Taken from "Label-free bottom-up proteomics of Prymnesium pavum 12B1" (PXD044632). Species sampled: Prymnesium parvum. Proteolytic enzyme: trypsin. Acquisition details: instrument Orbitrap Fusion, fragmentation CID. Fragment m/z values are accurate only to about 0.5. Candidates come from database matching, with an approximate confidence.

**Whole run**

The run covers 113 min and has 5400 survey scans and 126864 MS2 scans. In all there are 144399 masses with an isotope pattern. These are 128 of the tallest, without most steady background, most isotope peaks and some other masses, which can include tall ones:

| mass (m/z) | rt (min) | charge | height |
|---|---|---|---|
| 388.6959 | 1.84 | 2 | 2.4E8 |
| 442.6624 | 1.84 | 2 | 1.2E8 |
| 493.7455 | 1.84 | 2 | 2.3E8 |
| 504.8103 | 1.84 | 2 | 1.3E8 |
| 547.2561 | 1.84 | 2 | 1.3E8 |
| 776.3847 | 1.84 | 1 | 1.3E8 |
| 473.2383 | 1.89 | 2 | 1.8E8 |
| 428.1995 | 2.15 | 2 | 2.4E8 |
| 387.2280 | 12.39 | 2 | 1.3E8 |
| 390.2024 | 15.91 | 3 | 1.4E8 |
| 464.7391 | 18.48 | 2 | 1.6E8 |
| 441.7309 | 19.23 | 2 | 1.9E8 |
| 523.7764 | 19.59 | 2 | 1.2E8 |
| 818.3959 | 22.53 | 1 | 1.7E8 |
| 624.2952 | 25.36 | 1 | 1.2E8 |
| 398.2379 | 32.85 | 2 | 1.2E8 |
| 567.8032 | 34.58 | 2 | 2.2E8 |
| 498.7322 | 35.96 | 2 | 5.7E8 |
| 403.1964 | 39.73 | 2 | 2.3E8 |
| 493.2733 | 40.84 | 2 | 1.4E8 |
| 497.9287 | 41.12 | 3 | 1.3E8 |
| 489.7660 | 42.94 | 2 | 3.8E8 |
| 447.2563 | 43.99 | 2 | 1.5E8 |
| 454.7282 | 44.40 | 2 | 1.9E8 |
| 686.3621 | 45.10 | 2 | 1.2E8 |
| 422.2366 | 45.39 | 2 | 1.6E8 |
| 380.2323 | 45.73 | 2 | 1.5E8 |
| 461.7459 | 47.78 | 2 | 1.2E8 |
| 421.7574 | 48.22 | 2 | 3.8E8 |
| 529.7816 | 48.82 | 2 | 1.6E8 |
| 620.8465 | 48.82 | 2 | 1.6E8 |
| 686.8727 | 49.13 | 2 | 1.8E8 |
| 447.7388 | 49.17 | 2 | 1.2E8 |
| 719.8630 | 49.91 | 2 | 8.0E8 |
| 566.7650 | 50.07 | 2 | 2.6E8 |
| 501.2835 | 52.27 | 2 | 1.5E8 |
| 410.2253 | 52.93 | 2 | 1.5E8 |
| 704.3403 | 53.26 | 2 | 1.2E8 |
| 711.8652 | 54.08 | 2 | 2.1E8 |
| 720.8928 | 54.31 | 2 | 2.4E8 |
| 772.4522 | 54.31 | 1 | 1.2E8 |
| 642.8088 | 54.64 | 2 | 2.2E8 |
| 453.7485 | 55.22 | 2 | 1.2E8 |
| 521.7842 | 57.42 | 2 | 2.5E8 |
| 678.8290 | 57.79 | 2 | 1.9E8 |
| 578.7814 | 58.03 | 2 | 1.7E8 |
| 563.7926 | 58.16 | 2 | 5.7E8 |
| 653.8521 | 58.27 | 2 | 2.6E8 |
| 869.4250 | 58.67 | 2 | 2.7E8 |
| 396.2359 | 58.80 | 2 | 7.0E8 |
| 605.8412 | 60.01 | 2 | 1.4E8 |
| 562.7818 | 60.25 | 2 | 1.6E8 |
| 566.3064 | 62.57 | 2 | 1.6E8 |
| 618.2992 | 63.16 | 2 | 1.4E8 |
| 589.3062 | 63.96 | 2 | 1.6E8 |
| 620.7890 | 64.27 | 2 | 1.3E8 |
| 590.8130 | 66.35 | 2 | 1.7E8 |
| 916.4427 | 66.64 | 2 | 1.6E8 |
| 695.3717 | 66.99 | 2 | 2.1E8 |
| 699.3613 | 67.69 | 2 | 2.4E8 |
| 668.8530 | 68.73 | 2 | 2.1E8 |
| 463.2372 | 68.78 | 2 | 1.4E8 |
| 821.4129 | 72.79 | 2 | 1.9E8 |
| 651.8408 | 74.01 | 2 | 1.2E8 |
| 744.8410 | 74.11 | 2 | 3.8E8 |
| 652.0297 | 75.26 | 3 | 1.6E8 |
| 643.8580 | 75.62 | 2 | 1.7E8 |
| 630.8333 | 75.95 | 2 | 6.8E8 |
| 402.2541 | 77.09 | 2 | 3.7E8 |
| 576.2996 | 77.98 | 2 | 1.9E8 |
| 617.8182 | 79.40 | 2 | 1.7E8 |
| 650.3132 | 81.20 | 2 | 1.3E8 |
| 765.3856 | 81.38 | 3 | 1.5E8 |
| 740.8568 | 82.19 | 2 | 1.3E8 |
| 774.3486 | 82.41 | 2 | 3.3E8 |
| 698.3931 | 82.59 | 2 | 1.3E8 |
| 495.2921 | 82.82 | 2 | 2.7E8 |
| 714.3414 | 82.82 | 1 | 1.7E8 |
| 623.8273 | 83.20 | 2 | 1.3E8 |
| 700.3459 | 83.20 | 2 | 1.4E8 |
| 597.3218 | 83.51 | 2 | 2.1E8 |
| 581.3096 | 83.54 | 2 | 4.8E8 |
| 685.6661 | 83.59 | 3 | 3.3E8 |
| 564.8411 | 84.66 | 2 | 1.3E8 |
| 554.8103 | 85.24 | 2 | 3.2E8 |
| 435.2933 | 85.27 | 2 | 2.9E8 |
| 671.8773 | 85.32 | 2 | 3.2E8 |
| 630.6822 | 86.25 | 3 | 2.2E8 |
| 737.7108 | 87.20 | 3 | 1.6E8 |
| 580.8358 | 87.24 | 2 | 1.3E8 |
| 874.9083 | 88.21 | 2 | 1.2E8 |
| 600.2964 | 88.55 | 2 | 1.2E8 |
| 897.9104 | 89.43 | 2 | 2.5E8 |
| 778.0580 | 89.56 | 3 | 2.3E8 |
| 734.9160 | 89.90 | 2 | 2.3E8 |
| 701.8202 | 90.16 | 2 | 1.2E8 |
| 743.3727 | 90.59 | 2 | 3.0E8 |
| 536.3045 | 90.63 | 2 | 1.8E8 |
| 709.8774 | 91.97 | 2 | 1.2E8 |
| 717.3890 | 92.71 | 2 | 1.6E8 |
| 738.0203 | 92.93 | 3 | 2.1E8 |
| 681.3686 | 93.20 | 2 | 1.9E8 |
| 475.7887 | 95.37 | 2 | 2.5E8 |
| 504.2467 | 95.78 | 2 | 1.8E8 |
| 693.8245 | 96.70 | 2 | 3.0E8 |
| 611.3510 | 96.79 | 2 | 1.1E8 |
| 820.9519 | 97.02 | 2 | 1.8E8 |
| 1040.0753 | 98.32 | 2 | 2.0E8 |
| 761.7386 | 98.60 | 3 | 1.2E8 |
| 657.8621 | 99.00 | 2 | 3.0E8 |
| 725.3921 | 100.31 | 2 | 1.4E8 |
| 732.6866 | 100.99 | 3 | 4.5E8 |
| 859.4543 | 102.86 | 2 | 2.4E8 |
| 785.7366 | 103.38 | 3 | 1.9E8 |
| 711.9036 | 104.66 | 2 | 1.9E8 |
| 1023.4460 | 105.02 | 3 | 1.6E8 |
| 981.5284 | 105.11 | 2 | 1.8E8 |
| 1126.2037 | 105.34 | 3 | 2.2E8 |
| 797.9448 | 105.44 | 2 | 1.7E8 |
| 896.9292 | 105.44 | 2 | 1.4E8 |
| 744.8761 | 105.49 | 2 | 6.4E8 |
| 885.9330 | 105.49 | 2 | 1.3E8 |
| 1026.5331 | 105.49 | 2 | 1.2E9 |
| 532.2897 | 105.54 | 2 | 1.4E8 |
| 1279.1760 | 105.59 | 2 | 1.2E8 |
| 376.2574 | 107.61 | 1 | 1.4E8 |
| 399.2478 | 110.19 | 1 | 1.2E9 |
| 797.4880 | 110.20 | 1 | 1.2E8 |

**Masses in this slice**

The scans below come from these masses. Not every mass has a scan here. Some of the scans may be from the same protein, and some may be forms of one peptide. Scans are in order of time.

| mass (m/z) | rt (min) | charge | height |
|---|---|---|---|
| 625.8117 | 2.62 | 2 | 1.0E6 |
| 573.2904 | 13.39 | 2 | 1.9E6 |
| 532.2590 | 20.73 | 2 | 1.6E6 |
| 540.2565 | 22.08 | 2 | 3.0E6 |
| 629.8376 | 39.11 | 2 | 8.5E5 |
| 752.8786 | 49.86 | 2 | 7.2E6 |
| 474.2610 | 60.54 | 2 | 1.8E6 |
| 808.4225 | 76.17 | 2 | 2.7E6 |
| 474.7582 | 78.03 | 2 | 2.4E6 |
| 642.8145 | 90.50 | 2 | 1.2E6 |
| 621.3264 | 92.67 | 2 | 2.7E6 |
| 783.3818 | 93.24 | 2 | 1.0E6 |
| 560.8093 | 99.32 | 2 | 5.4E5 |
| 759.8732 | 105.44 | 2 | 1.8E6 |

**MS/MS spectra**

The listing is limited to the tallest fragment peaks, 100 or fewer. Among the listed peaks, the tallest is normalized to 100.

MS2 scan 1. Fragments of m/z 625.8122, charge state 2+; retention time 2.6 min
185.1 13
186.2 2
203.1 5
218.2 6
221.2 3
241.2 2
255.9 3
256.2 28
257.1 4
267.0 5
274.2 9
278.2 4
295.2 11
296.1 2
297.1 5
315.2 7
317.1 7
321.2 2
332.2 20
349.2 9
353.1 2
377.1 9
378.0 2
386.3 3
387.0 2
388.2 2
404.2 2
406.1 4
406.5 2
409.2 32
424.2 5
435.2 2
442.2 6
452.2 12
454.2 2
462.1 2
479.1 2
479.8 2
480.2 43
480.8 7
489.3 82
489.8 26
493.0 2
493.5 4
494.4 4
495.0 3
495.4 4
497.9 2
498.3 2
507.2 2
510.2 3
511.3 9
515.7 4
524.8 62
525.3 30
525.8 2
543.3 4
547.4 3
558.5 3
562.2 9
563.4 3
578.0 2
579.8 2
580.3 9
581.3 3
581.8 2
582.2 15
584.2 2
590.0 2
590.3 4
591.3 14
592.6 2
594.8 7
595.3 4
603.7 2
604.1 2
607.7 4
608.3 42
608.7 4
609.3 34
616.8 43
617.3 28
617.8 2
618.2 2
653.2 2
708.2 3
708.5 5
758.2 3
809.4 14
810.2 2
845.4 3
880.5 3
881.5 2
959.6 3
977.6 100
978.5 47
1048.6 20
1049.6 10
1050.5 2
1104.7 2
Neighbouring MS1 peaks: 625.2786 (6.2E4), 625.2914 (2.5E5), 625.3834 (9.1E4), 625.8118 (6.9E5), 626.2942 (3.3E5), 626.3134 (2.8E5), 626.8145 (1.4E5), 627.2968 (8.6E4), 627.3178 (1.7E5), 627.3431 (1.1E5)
Interpreted peaks:
  977.6 y10
  489.3 y10++
  524.8 y11++
  978.5 y10 isotope
  616.8 prec-H2O++
  525.3 b6-H2O
  256.2 b3-H2O
  332.2 y3-NH3
  1048.6 y11
  809.4 y8
  185.1 b2-H2O
  1049.6 y11 isotope
  274.2 b3
  580.3 y6
  562.2 y6-H2O
  349.2 y3
  442.2 b5
  424.2 b5-H2O
  203.1 b2
  543.3 b6
  880.5 y9
  959.6 y10-H2O
  581.3 y6 isotope
  563.4 y6-H2O isotope
  845.4 b9
  353.1 b4-H2O
  810.2 y8 isotope
  881.5 y9 isotope
Candidate: TTAPATQSSGTTK, confident, 99%
Source protein: EF-hand domain-containing protein (AB1Y20_013495, A0AB34IG11)

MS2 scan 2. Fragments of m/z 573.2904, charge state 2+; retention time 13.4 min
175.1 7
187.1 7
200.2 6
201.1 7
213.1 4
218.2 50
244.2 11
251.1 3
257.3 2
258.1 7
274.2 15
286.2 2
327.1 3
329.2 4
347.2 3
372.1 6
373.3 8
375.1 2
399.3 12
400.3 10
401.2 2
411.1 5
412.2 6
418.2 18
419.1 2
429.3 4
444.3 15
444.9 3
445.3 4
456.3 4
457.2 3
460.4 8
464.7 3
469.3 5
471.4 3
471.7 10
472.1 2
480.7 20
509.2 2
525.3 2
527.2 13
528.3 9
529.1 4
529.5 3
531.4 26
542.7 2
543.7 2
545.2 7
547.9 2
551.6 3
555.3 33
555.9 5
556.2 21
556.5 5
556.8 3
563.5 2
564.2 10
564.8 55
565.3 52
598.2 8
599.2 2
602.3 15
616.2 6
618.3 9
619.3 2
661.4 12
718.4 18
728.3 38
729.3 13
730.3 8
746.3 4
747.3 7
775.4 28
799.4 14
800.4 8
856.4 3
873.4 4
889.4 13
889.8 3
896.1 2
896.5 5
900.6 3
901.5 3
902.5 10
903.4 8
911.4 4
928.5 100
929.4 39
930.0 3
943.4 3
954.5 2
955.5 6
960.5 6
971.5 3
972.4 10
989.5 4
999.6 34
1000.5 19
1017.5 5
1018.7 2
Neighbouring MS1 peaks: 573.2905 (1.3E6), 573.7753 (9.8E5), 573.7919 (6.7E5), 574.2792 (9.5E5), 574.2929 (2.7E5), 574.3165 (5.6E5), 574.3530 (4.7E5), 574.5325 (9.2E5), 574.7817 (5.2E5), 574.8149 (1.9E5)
Interpreted peaks:
  928.5 b8
  564.8 prec-H2O++
  218.2 y2
  929.4 b8 isotope
  728.3 b6
  999.6 b9
  1000.5 b9 isotope
  418.2 y4
  274.2 y5++
  799.4 b7
  729.3 b6 isotope
  399.3 b3
  528.3 b4
  618.3 y6
  800.4 b7 isotope
  747.3 y7
  201.1 y2-NH3
  200.2 y2-H2O
  989.5 y9
  329.2 y3-H2O
  347.2 y3
  619.3 y6 isotope
  419.1 y4 isotope
Candidate: RIEEAEAEAK, confident, 99%
Source protein: Uncharacterized protein (AB1Y20_023197, A0AB34JER7)

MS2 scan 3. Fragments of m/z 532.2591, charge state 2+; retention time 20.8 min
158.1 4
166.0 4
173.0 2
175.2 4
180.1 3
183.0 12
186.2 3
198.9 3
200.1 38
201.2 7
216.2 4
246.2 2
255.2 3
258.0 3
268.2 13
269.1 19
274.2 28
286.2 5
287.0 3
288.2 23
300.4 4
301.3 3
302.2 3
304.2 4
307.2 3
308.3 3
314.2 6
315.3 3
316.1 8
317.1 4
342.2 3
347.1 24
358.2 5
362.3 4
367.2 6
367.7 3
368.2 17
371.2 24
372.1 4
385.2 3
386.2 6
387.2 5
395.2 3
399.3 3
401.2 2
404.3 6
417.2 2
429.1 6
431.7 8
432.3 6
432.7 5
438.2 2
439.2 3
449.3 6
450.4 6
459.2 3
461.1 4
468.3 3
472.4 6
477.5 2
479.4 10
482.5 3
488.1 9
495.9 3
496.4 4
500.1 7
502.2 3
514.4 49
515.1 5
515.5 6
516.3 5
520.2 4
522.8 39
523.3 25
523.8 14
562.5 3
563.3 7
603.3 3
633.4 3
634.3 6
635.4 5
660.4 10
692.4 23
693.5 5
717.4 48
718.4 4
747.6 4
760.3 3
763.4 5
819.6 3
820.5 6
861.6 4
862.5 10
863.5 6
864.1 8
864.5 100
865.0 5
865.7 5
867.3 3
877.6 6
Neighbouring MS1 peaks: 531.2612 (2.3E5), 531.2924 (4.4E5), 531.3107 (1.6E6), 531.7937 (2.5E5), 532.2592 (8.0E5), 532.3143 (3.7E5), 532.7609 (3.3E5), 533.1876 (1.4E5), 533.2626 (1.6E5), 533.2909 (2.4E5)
Interpreted peaks:
  864.5 y10
  717.4 y9
  522.8 prec-H2O++
  200.1 b2
  347.1 b3
  692.4 b8
  183.0 b2-NH3
  660.4 y8
  404.3 b4
  386.2 b4-H2O
  763.4 b9
  693.5 b8 isotope
  718.4 y9 isotope
  301.3 y3
  603.3 y7
Candidate: AQFGGSSGAGPK, confident, 99%
Source protein: Uncharacterized protein (AB1Y20_010880, A0AB34IU21)

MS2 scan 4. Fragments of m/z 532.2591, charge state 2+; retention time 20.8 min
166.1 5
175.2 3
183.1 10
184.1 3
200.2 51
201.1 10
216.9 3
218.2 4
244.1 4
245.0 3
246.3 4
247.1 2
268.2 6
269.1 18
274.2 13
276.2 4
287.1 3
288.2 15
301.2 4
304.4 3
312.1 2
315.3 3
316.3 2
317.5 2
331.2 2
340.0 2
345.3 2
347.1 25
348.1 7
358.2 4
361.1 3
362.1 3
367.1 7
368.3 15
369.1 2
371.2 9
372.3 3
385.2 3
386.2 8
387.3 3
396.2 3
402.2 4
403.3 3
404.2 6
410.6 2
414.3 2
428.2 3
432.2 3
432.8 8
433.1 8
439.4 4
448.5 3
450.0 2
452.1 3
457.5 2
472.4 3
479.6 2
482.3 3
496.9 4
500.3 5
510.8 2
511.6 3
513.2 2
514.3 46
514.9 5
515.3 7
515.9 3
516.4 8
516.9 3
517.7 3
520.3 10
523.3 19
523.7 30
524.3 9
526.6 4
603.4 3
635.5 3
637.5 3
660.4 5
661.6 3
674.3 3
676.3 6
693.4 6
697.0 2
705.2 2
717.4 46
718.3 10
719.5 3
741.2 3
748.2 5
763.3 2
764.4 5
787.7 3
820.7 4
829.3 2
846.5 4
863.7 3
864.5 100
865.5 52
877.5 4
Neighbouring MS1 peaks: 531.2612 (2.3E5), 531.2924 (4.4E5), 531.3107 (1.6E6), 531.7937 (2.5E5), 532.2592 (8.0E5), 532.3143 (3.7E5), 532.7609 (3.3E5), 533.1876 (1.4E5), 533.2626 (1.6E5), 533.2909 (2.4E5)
The same precursor as scan 3 and at about the same time. Shared peaks include scan 3's b2, b3, b4, y3, y7, y8, y9 and y10.
Interpreted peaks:
  864.5 y10
  865.5 y10 isotope
  200.2 b2
  717.4 y9
  347.1 b3
  523.3 prec-H2O++
  183.1 b2-NH3
  718.3 y9 isotope
  520.3 a6
  433.1 y10++ or a5
  516.4 y6
  404.2 b4
  660.4 y8
  301.2 y3
  603.4 y7
  674.3 b8-H2O
Candidate: AQFGGSSGAGPK, confident, 99%
Source protein: Uncharacterized protein (AB1Y20_010880, A0AB34IU21)

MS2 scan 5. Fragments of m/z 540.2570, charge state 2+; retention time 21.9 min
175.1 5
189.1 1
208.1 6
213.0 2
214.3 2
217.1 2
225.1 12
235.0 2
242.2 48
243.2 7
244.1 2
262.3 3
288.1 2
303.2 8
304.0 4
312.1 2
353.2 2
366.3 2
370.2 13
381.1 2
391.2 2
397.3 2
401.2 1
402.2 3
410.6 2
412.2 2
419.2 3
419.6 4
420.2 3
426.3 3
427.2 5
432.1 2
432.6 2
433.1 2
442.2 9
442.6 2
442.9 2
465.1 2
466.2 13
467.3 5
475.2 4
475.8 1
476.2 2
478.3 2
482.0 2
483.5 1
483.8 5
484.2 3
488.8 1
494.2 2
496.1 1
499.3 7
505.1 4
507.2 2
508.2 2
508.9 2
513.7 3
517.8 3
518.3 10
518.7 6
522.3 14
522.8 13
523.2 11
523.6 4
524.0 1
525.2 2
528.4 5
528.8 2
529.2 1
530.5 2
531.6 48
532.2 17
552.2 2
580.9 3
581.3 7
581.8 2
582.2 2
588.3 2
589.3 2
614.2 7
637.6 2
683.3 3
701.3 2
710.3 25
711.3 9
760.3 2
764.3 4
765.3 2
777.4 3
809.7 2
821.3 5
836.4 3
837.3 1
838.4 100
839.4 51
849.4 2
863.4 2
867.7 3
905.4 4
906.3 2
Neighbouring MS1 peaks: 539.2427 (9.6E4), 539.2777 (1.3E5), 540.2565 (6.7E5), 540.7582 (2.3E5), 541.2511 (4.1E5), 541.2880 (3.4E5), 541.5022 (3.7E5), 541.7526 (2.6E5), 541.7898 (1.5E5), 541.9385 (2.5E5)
Interpreted peaks:
  838.4 y6
  839.4 y6 isotope
  531.6 prec-H2O++
  242.2 b2
  710.3 y5
  532.2 prec-NH3++
  466.2 y3
  370.2 b3
  225.1 b2-NH3
  711.3 y5 isotope
  303.2 y2
  499.3 b4
  581.3 y4
  614.2 b5
  175.1 y1
  821.3 y6-NH3
  467.3 y3 isotope
  905.4 b7
  777.4 b6
  906.3 b7 isotope
Candidate: LQQEDYQR, confident, 99%
Source protein: Uncharacterized protein (AB1Y20_023197, A0AB34JER7)

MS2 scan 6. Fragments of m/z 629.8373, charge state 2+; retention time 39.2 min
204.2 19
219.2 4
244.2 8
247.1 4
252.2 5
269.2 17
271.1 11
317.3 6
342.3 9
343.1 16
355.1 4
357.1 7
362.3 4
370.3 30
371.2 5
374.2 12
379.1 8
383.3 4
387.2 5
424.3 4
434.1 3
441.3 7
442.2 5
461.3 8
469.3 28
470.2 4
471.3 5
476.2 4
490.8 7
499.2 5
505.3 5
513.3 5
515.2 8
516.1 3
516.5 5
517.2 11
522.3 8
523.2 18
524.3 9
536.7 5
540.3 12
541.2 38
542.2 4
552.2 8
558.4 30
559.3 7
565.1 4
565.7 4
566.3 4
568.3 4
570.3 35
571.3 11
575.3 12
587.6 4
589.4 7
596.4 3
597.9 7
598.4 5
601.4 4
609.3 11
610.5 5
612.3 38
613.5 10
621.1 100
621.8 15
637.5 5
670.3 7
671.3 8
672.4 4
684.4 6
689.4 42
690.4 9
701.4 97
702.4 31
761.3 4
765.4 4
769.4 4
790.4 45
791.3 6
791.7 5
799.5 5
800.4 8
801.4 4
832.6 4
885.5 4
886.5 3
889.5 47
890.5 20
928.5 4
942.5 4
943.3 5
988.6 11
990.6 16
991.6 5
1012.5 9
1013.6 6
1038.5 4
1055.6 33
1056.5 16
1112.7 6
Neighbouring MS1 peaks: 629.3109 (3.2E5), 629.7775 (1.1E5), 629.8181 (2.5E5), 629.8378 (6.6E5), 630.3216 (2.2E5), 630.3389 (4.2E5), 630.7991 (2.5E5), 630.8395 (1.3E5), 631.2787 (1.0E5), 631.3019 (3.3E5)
Interpreted peaks:
  621.1 prec-H2O++
  889.5 y10
  790.4 y9
  689.4 y8
  570.3 b7
  1055.6 b13
  558.4 y6-NH3
  370.3 b5
  469.3 b6
  890.5 y10 isotope
  204.2 y2
  1056.5 b13 isotope
  621.8 prec-NH3++
  575.3 y6
  374.2 y4
  271.1 b4
  609.3 b8-H2O
  988.6 y11
  571.3 b7 isotope
  690.4 y8 isotope
  342.3 a5
  552.2 b7-H2O
  461.3 y5
  441.3 a6
  559.3 y6-NH3 isotope
  791.3 y9 isotope
  684.4 b9
  317.3 y3
  371.2 b5 isotope
  610.5 b8-H2O isotope
  470.2 b6 isotope
  885.5 b11
  942.5 b12
  1038.5 b13-NH3
Candidate: GAAAVVTGGNSGIGK, confident, 99%
Source protein: Protochlorophyllide reductase (AB1Y20_013507, A0AB34IIT8)

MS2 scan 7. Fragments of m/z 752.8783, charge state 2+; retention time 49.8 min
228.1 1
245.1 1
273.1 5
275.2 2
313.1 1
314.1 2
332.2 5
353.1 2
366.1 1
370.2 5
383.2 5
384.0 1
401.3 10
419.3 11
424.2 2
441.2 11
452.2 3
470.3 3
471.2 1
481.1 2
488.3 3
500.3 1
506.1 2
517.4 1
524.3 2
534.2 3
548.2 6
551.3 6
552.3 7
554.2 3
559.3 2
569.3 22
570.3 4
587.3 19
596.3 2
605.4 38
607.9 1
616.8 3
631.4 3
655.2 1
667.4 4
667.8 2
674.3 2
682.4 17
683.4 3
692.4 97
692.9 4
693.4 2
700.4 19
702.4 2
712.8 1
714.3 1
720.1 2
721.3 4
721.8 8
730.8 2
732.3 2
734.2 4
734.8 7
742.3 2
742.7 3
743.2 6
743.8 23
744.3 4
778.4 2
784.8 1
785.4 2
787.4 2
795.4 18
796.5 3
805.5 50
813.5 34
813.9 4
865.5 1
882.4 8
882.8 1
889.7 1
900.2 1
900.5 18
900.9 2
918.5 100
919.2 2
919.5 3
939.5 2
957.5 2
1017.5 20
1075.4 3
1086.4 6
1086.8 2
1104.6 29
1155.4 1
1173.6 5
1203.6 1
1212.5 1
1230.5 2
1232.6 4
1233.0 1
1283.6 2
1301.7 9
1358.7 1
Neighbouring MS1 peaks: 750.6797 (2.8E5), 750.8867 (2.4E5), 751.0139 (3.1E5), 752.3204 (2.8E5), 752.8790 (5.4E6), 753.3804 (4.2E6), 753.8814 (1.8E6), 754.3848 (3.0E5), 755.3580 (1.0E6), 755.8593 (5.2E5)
Interpreted peaks:
  918.5 y10
  692.4 y8
  805.5 y9
  605.4 y7
  813.5 b9
  1104.6 y12
  743.8 prec-H2O++
  569.3 b7-H2O
  1017.5 y11
  587.3 b7
  700.4 b8
  900.5 b10
  795.4 b9-H2O
  682.4 b8-H2O
  419.3 y5
  401.3 b5
  1301.7 b15
  882.4 b10-H2O
  548.2 y6
  273.1 b4
  332.2 y4
  383.2 b5-H2O
  1173.6 b13
  1232.6 y13
  488.3 b6
  470.3 b6-H2O
  616.8 y13++
  1230.5 b14
  939.5 b11-H2O
  787.4 y9-H2O
  559.3 a7
  1283.6 b15-H2O
  674.3 y8-H2O
Candidate: SGGAQSVLISGESGAGK, confident, 99%
Source protein: Uncharacterized protein (AB1Y20_023197, A0AB34JER7)

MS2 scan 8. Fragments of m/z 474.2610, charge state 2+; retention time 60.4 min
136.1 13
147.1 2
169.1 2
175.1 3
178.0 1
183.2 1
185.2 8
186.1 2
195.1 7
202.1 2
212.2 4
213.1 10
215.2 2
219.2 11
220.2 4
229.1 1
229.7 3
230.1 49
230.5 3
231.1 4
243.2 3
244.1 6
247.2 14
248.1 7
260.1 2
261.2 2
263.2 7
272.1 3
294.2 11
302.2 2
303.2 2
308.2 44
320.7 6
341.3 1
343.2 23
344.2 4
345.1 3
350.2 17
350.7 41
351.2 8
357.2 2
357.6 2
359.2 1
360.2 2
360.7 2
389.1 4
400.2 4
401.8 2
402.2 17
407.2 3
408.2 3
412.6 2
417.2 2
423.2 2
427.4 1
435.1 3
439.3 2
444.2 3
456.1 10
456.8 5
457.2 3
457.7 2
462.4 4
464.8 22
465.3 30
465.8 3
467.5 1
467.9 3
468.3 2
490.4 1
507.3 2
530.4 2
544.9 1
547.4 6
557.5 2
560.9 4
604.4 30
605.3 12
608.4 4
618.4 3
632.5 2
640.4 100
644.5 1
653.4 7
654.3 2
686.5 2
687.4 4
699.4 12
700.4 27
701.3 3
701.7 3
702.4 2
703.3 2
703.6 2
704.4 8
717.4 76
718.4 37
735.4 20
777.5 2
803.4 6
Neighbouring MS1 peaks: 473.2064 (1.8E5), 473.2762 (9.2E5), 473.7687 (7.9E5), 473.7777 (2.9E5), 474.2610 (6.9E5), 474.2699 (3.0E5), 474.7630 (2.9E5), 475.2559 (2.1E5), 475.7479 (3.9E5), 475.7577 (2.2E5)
Interpreted peaks:
  640.4 y6
  308.2 b3
  465.3 prec-H2O++
  402.2 y7++
  136.1 Imm-Y
  704.4 b7
  244.1 y2
  803.4 y7
  444.2 y4
Candidate: SGYPVSLPK, confident, 99%
Source protein: Uncharacterized protein (AB1Y20_023197, A0AB34JER7)

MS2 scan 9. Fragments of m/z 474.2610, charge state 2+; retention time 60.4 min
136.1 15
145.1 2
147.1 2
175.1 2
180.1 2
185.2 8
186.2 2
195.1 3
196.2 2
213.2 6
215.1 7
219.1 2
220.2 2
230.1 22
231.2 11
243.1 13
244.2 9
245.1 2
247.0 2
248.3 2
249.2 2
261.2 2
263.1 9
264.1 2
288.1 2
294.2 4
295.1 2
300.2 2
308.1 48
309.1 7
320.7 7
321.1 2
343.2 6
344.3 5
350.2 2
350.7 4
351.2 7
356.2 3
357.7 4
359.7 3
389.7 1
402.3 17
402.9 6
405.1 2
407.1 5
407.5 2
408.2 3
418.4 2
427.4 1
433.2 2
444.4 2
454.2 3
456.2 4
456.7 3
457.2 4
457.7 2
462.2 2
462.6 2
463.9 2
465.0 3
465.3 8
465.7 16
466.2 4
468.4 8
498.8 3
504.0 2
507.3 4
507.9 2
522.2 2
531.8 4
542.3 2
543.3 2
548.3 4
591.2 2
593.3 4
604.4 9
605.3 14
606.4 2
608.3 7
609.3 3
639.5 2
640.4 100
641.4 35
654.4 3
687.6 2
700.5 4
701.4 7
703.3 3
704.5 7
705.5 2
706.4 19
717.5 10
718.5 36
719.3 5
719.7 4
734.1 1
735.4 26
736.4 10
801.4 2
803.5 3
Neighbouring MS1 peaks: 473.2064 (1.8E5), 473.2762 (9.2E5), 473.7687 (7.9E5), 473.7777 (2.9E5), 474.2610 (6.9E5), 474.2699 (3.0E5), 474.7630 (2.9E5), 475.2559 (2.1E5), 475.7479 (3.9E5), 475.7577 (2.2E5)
Same precursor as scan 8 and at about the same time. Recurring here: that scan's b3, b7, y4, y6, y7 and y7++.
Interpreted peaks:
  640.4 y6
  308.1 b3
  641.4 y6 isotope
  402.3 y7++
  136.1 Imm-Y
  263.1 y5-H2O++
  465.3 prec-H2O++
  704.5 b7
  803.5 y7
  705.5 b7 isotope
  444.4 y4
Candidate: SGYPVSLPK, confident, 99%
Source protein: Uncharacterized protein (AB1Y20_023197, A0AB34JER7)

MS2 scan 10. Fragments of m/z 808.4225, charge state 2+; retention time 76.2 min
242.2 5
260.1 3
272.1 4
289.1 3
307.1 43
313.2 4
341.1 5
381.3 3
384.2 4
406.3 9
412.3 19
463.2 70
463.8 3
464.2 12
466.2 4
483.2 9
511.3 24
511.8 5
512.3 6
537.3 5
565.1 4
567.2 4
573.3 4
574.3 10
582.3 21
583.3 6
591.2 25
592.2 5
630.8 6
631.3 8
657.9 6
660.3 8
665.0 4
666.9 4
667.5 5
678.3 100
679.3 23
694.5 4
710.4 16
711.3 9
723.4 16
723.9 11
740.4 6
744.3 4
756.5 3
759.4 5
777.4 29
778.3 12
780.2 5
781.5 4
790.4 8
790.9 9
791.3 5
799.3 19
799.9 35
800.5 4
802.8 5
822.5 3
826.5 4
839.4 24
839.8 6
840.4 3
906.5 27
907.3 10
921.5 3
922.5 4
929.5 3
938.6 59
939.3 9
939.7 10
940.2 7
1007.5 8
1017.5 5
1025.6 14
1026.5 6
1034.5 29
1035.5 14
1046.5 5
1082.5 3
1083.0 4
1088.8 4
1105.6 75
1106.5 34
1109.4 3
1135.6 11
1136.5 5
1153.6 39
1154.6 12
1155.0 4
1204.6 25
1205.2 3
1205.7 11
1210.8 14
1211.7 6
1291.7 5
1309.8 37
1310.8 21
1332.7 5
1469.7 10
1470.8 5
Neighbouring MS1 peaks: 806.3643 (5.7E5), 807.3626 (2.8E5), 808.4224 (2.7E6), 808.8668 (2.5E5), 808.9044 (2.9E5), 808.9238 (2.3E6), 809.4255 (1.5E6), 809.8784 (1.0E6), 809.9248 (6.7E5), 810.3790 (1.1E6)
Interpreted peaks:
  678.3 y6
  1105.6 y10
  463.2 y4
  938.6 b9
  307.1 y2
  1153.6 b11
  1309.8 b13
  1106.5 y10 isotope
  1034.5 y9
  777.4 y7
  906.5 y8
  591.2 y5
  1204.6 y11
  839.4 b8
  511.3 b5
  679.3 y6 isotope
  1310.8 b13 isotope
  582.3 b6
  412.3 b4
  799.3 prec-H2O++
  723.4 y13++
  710.4 b7
  1035.5 y9 isotope
  1210.8 b12
  1025.6 b10
  778.3 y7 isotope
  1154.6 b11 isotope
  1135.6 b11-H2O
  574.3 y5-NH3
  907.3 y8 isotope
  1469.7 b14
  406.3 y3
  711.3 b7 isotope
  1007.5 b10-H2O
  660.3 y6-H2O
  1211.7 b12 isotope
  1026.5 b10 isotope
  583.3 b6 isotope
  1332.7 y12
  759.4 y7-H2O
  1470.8 b14 isotope
  1291.7 b13-H2O
  1017.5 y9-NH3
  592.2 y5 isotope
  666.9 y12++
  573.3 y5-H2O
  384.2 a4
  822.5 b8-NH3
  289.1 y2-H2O
  921.5 b9-NH3
Candidate: VALQVAQEVSQGVC(cam)K, confident, 99%
Source protein: Uncharacterized protein (AB1Y20_023197, A0AB34JER7)

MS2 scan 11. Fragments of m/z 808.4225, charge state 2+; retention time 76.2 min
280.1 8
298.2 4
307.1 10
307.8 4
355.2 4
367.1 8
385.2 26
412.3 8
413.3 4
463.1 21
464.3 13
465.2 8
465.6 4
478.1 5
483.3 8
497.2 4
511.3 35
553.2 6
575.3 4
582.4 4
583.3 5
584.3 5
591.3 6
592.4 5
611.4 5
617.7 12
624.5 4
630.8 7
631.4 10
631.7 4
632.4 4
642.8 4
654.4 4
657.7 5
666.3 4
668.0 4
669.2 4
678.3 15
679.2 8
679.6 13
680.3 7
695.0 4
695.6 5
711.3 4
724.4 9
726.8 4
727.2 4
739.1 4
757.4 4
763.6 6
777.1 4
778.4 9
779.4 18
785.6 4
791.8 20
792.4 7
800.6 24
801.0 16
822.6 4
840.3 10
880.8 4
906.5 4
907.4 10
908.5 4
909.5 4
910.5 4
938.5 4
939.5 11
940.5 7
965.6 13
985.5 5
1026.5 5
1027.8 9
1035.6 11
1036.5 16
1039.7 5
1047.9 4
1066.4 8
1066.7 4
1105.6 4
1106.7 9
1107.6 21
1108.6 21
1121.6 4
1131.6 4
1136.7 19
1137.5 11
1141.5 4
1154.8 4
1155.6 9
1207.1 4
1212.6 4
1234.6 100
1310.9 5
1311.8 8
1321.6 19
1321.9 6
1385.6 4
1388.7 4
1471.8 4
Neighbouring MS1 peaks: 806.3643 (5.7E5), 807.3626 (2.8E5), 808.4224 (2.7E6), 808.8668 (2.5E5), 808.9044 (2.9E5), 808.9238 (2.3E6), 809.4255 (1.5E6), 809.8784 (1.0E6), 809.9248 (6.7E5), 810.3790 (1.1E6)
The same precursor as scan 10 and at about the same time. The peaks in common include that scan's b6, b9, y2, y4, y5, y6, y8 and y10.
Interpreted peaks:
  511.3 b5
  463.1 y4
  1136.7 b11-NH3
  678.3 y6
  1137.5 b11-NH3 isotope
  307.1 y2
  412.3 b4
  679.2 y6 isotope
  483.3 a5
  591.3 y5
  1105.6 y10
  906.5 y8
  938.5 b9
  582.4 b6
Candidate: VALQVAQEVSQGVC(cam)K, fairly confident, 90%
Source protein: Uncharacterized protein (AB1Y20_023197, A0AB34JER7)

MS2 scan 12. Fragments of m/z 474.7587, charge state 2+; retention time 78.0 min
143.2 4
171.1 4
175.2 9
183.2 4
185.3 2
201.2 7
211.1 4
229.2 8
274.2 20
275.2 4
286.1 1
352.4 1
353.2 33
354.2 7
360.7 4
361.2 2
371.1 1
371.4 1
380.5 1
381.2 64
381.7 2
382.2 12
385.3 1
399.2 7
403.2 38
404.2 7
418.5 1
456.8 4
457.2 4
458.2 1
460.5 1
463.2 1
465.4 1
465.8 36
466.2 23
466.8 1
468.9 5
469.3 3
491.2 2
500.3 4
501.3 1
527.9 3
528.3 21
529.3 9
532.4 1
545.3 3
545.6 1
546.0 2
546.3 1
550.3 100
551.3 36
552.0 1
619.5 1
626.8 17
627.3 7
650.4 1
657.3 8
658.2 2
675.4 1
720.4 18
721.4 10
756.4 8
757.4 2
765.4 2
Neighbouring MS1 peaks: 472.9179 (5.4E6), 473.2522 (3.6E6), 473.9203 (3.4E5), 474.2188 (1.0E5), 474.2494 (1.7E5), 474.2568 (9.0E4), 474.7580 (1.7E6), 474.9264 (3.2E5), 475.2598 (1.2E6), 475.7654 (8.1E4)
Interpreted peaks:
  550.3 y4
  381.2 b4-H2O
  403.2 y3
  465.8 prec-H2O++
  551.3 y4 isotope
  528.3 b5-H2O
  274.2 y2
  720.4 y6
  721.4 y6 isotope
  175.2 y1
  529.3 b5-H2O isotope
  657.3 b6-H2O
  756.4 b7-H2O
  229.2 b2
  404.2 y3 isotope
  201.2 a2
  399.2 b4
  211.1 b2-H2O
  360.7 y6++
  658.2 b6-H2O isotope
  757.4 b7-H2O isotope
Candidate: EVGLFEVR, confident, 99%
Source protein: Uncharacterized protein (AB1Y20_023197, A0AB34JER7)

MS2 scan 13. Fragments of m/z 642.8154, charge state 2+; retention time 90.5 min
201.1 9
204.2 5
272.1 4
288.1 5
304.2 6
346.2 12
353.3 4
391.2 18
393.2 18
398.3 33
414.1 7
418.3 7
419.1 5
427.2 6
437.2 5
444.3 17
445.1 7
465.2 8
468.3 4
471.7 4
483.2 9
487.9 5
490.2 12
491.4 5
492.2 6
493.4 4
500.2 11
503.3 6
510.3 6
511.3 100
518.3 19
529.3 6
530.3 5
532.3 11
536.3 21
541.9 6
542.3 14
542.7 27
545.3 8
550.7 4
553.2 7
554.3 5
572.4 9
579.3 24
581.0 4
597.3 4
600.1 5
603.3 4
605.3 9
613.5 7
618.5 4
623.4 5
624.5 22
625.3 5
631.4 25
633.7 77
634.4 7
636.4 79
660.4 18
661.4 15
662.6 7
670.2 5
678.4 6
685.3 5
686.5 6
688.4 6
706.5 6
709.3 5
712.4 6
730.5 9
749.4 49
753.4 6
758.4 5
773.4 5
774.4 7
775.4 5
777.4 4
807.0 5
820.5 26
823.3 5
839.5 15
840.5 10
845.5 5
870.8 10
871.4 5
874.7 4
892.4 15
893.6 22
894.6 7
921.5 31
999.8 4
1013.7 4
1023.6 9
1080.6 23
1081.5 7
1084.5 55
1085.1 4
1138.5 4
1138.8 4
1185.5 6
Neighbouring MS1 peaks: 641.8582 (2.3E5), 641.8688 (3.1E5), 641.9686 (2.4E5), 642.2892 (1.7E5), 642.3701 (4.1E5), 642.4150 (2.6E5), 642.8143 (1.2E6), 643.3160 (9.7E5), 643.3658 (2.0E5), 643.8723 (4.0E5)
Interpreted peaks:
  636.4 y5
  633.7 prec-H2O++
  1084.5 y9
  749.4 y6
  921.5 y8
  542.7 y9++
  820.5 y7
  631.4 b6-H2O
  579.3 y4
  536.3 b5
  518.3 b5-H2O
  393.2 y3
  892.4 b8
  346.2 b3-H2O
  201.1 b2
  1023.6 b9
  465.2 b4
  706.5 b7
  688.4 b7-H2O
  678.4 a7
  437.2 a4
  1138.5 b10
Candidate: VTYTALGWMDK, confident, 99%
Source protein: Uncharacterized protein (AB1Y20_023197, A0AB34JER7)

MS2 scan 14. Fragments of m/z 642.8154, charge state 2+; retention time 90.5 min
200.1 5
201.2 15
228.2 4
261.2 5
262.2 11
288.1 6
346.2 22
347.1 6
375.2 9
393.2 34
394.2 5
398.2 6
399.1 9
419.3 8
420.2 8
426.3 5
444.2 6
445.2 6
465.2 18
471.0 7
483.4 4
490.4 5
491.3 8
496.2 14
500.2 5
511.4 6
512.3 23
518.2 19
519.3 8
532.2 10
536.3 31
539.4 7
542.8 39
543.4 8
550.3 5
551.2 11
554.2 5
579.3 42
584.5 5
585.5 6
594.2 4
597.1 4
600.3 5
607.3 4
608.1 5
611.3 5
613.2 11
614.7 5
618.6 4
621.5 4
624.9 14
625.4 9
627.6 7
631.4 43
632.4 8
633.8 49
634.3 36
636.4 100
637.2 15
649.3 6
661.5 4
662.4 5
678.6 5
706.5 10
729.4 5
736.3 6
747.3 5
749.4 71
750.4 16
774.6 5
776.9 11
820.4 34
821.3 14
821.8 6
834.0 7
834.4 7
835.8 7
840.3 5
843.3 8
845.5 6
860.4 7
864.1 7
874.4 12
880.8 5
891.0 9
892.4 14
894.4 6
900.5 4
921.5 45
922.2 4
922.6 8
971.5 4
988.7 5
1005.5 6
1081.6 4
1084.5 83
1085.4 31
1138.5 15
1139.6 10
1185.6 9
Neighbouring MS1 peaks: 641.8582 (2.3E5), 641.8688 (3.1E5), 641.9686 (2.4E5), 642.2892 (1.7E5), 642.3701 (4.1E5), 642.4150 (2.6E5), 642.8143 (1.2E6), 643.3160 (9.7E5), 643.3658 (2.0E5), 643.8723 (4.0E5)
Same precursor as scan 13 and at about the same time. The peaks in common include scan 13's y3, y4, y5, y6, y7, y8, y9 and y9++.
Interpreted peaks:
  636.4 y5
  1084.5 y9
  749.4 y6
  633.8 prec-H2O++
  921.5 y8
  631.4 b6-H2O
  579.3 y4
  542.8 y9++
  393.2 y3
  820.4 y7
  1085.4 y9 isotope
  536.3 b5
  346.2 b3-H2O
  518.2 b5-H2O
  465.2 b4
  750.4 y6 isotope
  1138.5 b10
  201.2 b2
  637.2 y5 isotope
  821.3 y7 isotope
  892.4 b8
  874.4 b8-H2O
  262.2 y2
  706.5 b7
  1139.6 b10 isotope
  375.2 y6++ or y3-H2O
  1185.6 y10
  632.4 b6-H2O isotope
  519.3 b5-H2O isotope
  649.3 b6
  1005.5 b9-H2O
  394.2 y3 isotope
Candidate: VTYTALGWMDK, confident, 99%
Source protein: Uncharacterized protein (AB1Y20_023197, A0AB34JER7)

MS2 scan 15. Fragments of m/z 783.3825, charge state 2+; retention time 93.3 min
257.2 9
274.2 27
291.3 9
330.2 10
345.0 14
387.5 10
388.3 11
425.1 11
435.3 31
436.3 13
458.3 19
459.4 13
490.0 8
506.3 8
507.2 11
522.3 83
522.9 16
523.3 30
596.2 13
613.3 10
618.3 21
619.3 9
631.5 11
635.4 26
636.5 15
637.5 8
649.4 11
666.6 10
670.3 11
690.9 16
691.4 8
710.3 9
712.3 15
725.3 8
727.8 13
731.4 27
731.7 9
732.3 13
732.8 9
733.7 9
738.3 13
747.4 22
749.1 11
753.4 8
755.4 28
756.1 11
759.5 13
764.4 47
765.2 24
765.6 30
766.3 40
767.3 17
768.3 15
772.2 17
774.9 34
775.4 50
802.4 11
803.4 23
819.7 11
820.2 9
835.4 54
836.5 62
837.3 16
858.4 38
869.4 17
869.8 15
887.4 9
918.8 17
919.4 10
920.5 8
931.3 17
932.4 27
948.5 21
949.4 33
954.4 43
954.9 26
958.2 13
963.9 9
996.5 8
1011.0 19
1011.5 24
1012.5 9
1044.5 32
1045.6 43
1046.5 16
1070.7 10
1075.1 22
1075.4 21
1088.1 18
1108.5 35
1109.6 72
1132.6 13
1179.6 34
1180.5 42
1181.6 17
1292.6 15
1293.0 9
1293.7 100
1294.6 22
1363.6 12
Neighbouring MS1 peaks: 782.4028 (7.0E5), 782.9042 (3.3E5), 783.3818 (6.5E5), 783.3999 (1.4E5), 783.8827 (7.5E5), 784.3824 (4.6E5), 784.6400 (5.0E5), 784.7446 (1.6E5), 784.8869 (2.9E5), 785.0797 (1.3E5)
Interpreted peaks:
  522.3 y6
  835.4 y9
  764.4 y8
  1108.5 y11
  1179.6 y12
  774.9 prec-H2O++
  1044.5 b9
  435.3 y5
  731.4 b6
  274.2 b2
  635.4 y7
  765.2 y8 isotope
  747.4 y8-NH3
  618.3 b5
  948.5 y10
  458.3 b4
  1292.6 y13
  802.4 b7
  291.3 y3
  619.3 b5 isotope
Candidate: LC(cam)LAC(cam)LAEISGSSGK, confident, 99%
Source protein: Uncharacterized protein (AB1Y20_023197, A0AB34JER7)

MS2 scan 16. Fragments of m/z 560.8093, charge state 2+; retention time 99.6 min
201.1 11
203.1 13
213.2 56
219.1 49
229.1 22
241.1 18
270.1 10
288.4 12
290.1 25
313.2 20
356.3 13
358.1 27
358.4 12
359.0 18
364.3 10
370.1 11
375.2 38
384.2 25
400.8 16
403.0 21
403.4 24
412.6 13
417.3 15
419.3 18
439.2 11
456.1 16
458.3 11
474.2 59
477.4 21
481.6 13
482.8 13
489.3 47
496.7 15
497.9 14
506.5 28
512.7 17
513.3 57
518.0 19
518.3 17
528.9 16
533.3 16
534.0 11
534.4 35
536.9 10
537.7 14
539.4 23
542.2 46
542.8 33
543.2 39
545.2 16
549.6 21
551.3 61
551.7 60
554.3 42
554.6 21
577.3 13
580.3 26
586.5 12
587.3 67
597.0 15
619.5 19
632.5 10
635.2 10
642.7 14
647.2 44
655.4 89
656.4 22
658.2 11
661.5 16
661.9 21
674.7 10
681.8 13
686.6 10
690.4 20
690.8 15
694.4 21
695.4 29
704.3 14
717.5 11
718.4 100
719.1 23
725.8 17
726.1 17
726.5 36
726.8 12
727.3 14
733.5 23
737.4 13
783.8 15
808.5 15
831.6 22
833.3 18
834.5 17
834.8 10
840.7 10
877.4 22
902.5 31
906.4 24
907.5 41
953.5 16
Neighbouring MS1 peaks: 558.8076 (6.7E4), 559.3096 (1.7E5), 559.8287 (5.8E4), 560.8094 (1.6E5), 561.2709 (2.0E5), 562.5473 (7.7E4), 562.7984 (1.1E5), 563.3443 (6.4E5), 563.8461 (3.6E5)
Interpreted peaks:
  718.4 y6
  587.3 y5
  551.7 prec-H2O++
  474.2 y4
  219.1 b2
  647.2 b6
  375.2 a4
  534.4 b5
  902.5 y8
  290.1 b3
  833.3 b8
  417.3 y3
  704.3 b7
  201.1 b2-H2O
Candidate: FAALMLGELR, confident, 99%
Source protein: Vacuolar protein sorting-associated protein 35 (AB1Y20_017006, A0AB34IC53)

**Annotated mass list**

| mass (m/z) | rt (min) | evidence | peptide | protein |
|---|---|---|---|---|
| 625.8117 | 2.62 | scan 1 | TTAPATQSSGTTK | EF-hand domain-containing protein (A0AB34IG11) |
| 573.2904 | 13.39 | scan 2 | RIEEAEAEAK | Uncharacterized protein (A0AB34JER7) |
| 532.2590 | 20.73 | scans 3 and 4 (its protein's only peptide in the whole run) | AQFGGSSGAGPK | Uncharacterized protein (A0AB34IU21) (rests on one peptide) |
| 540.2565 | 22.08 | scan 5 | LQQEDYQR | Uncharacterized protein (A0AB34JER7) |
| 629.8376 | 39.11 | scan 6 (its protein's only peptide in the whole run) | GAAAVVTGGNSGIGK | Protochlorophyllide reductase (A0AB34IIT8) (rests on one peptide) |
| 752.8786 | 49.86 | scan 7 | SGGAQSVLISGESGAGK | Uncharacterized protein (A0AB34JER7) |
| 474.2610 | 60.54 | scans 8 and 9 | SGYPVSLPK | Uncharacterized protein (A0AB34JER7) |
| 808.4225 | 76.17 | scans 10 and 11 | VALQVAQEVSQGVC(cam)K | Uncharacterized protein (A0AB34JER7) |
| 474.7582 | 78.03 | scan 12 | EVGLFEVR | Uncharacterized protein (A0AB34JER7) |
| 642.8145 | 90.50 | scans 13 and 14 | VTYTALGWMDK | Uncharacterized protein (A0AB34JER7) |
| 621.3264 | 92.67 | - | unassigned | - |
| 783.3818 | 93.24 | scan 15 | LC(cam)LAC(cam)LAEISGSSGK | Uncharacterized protein (A0AB34JER7) |
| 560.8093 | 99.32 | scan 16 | FAALMLGELR | Vacuolar protein sorting-associated protein 35 (A0AB34IC53) |
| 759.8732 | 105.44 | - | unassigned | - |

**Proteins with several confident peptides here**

- Scans 2, 5, 7, 8, 9, 10, 11, 12, 13, 14 and 15: 8 peptides of Uncharacterized protein (AB1Y20_023197, A0AB34JER7). These scans cover residues 151-167, 173-187, 475-482, 580-590, 691-699, 851-858, 890-904 and 923-932 of its 1416 residues.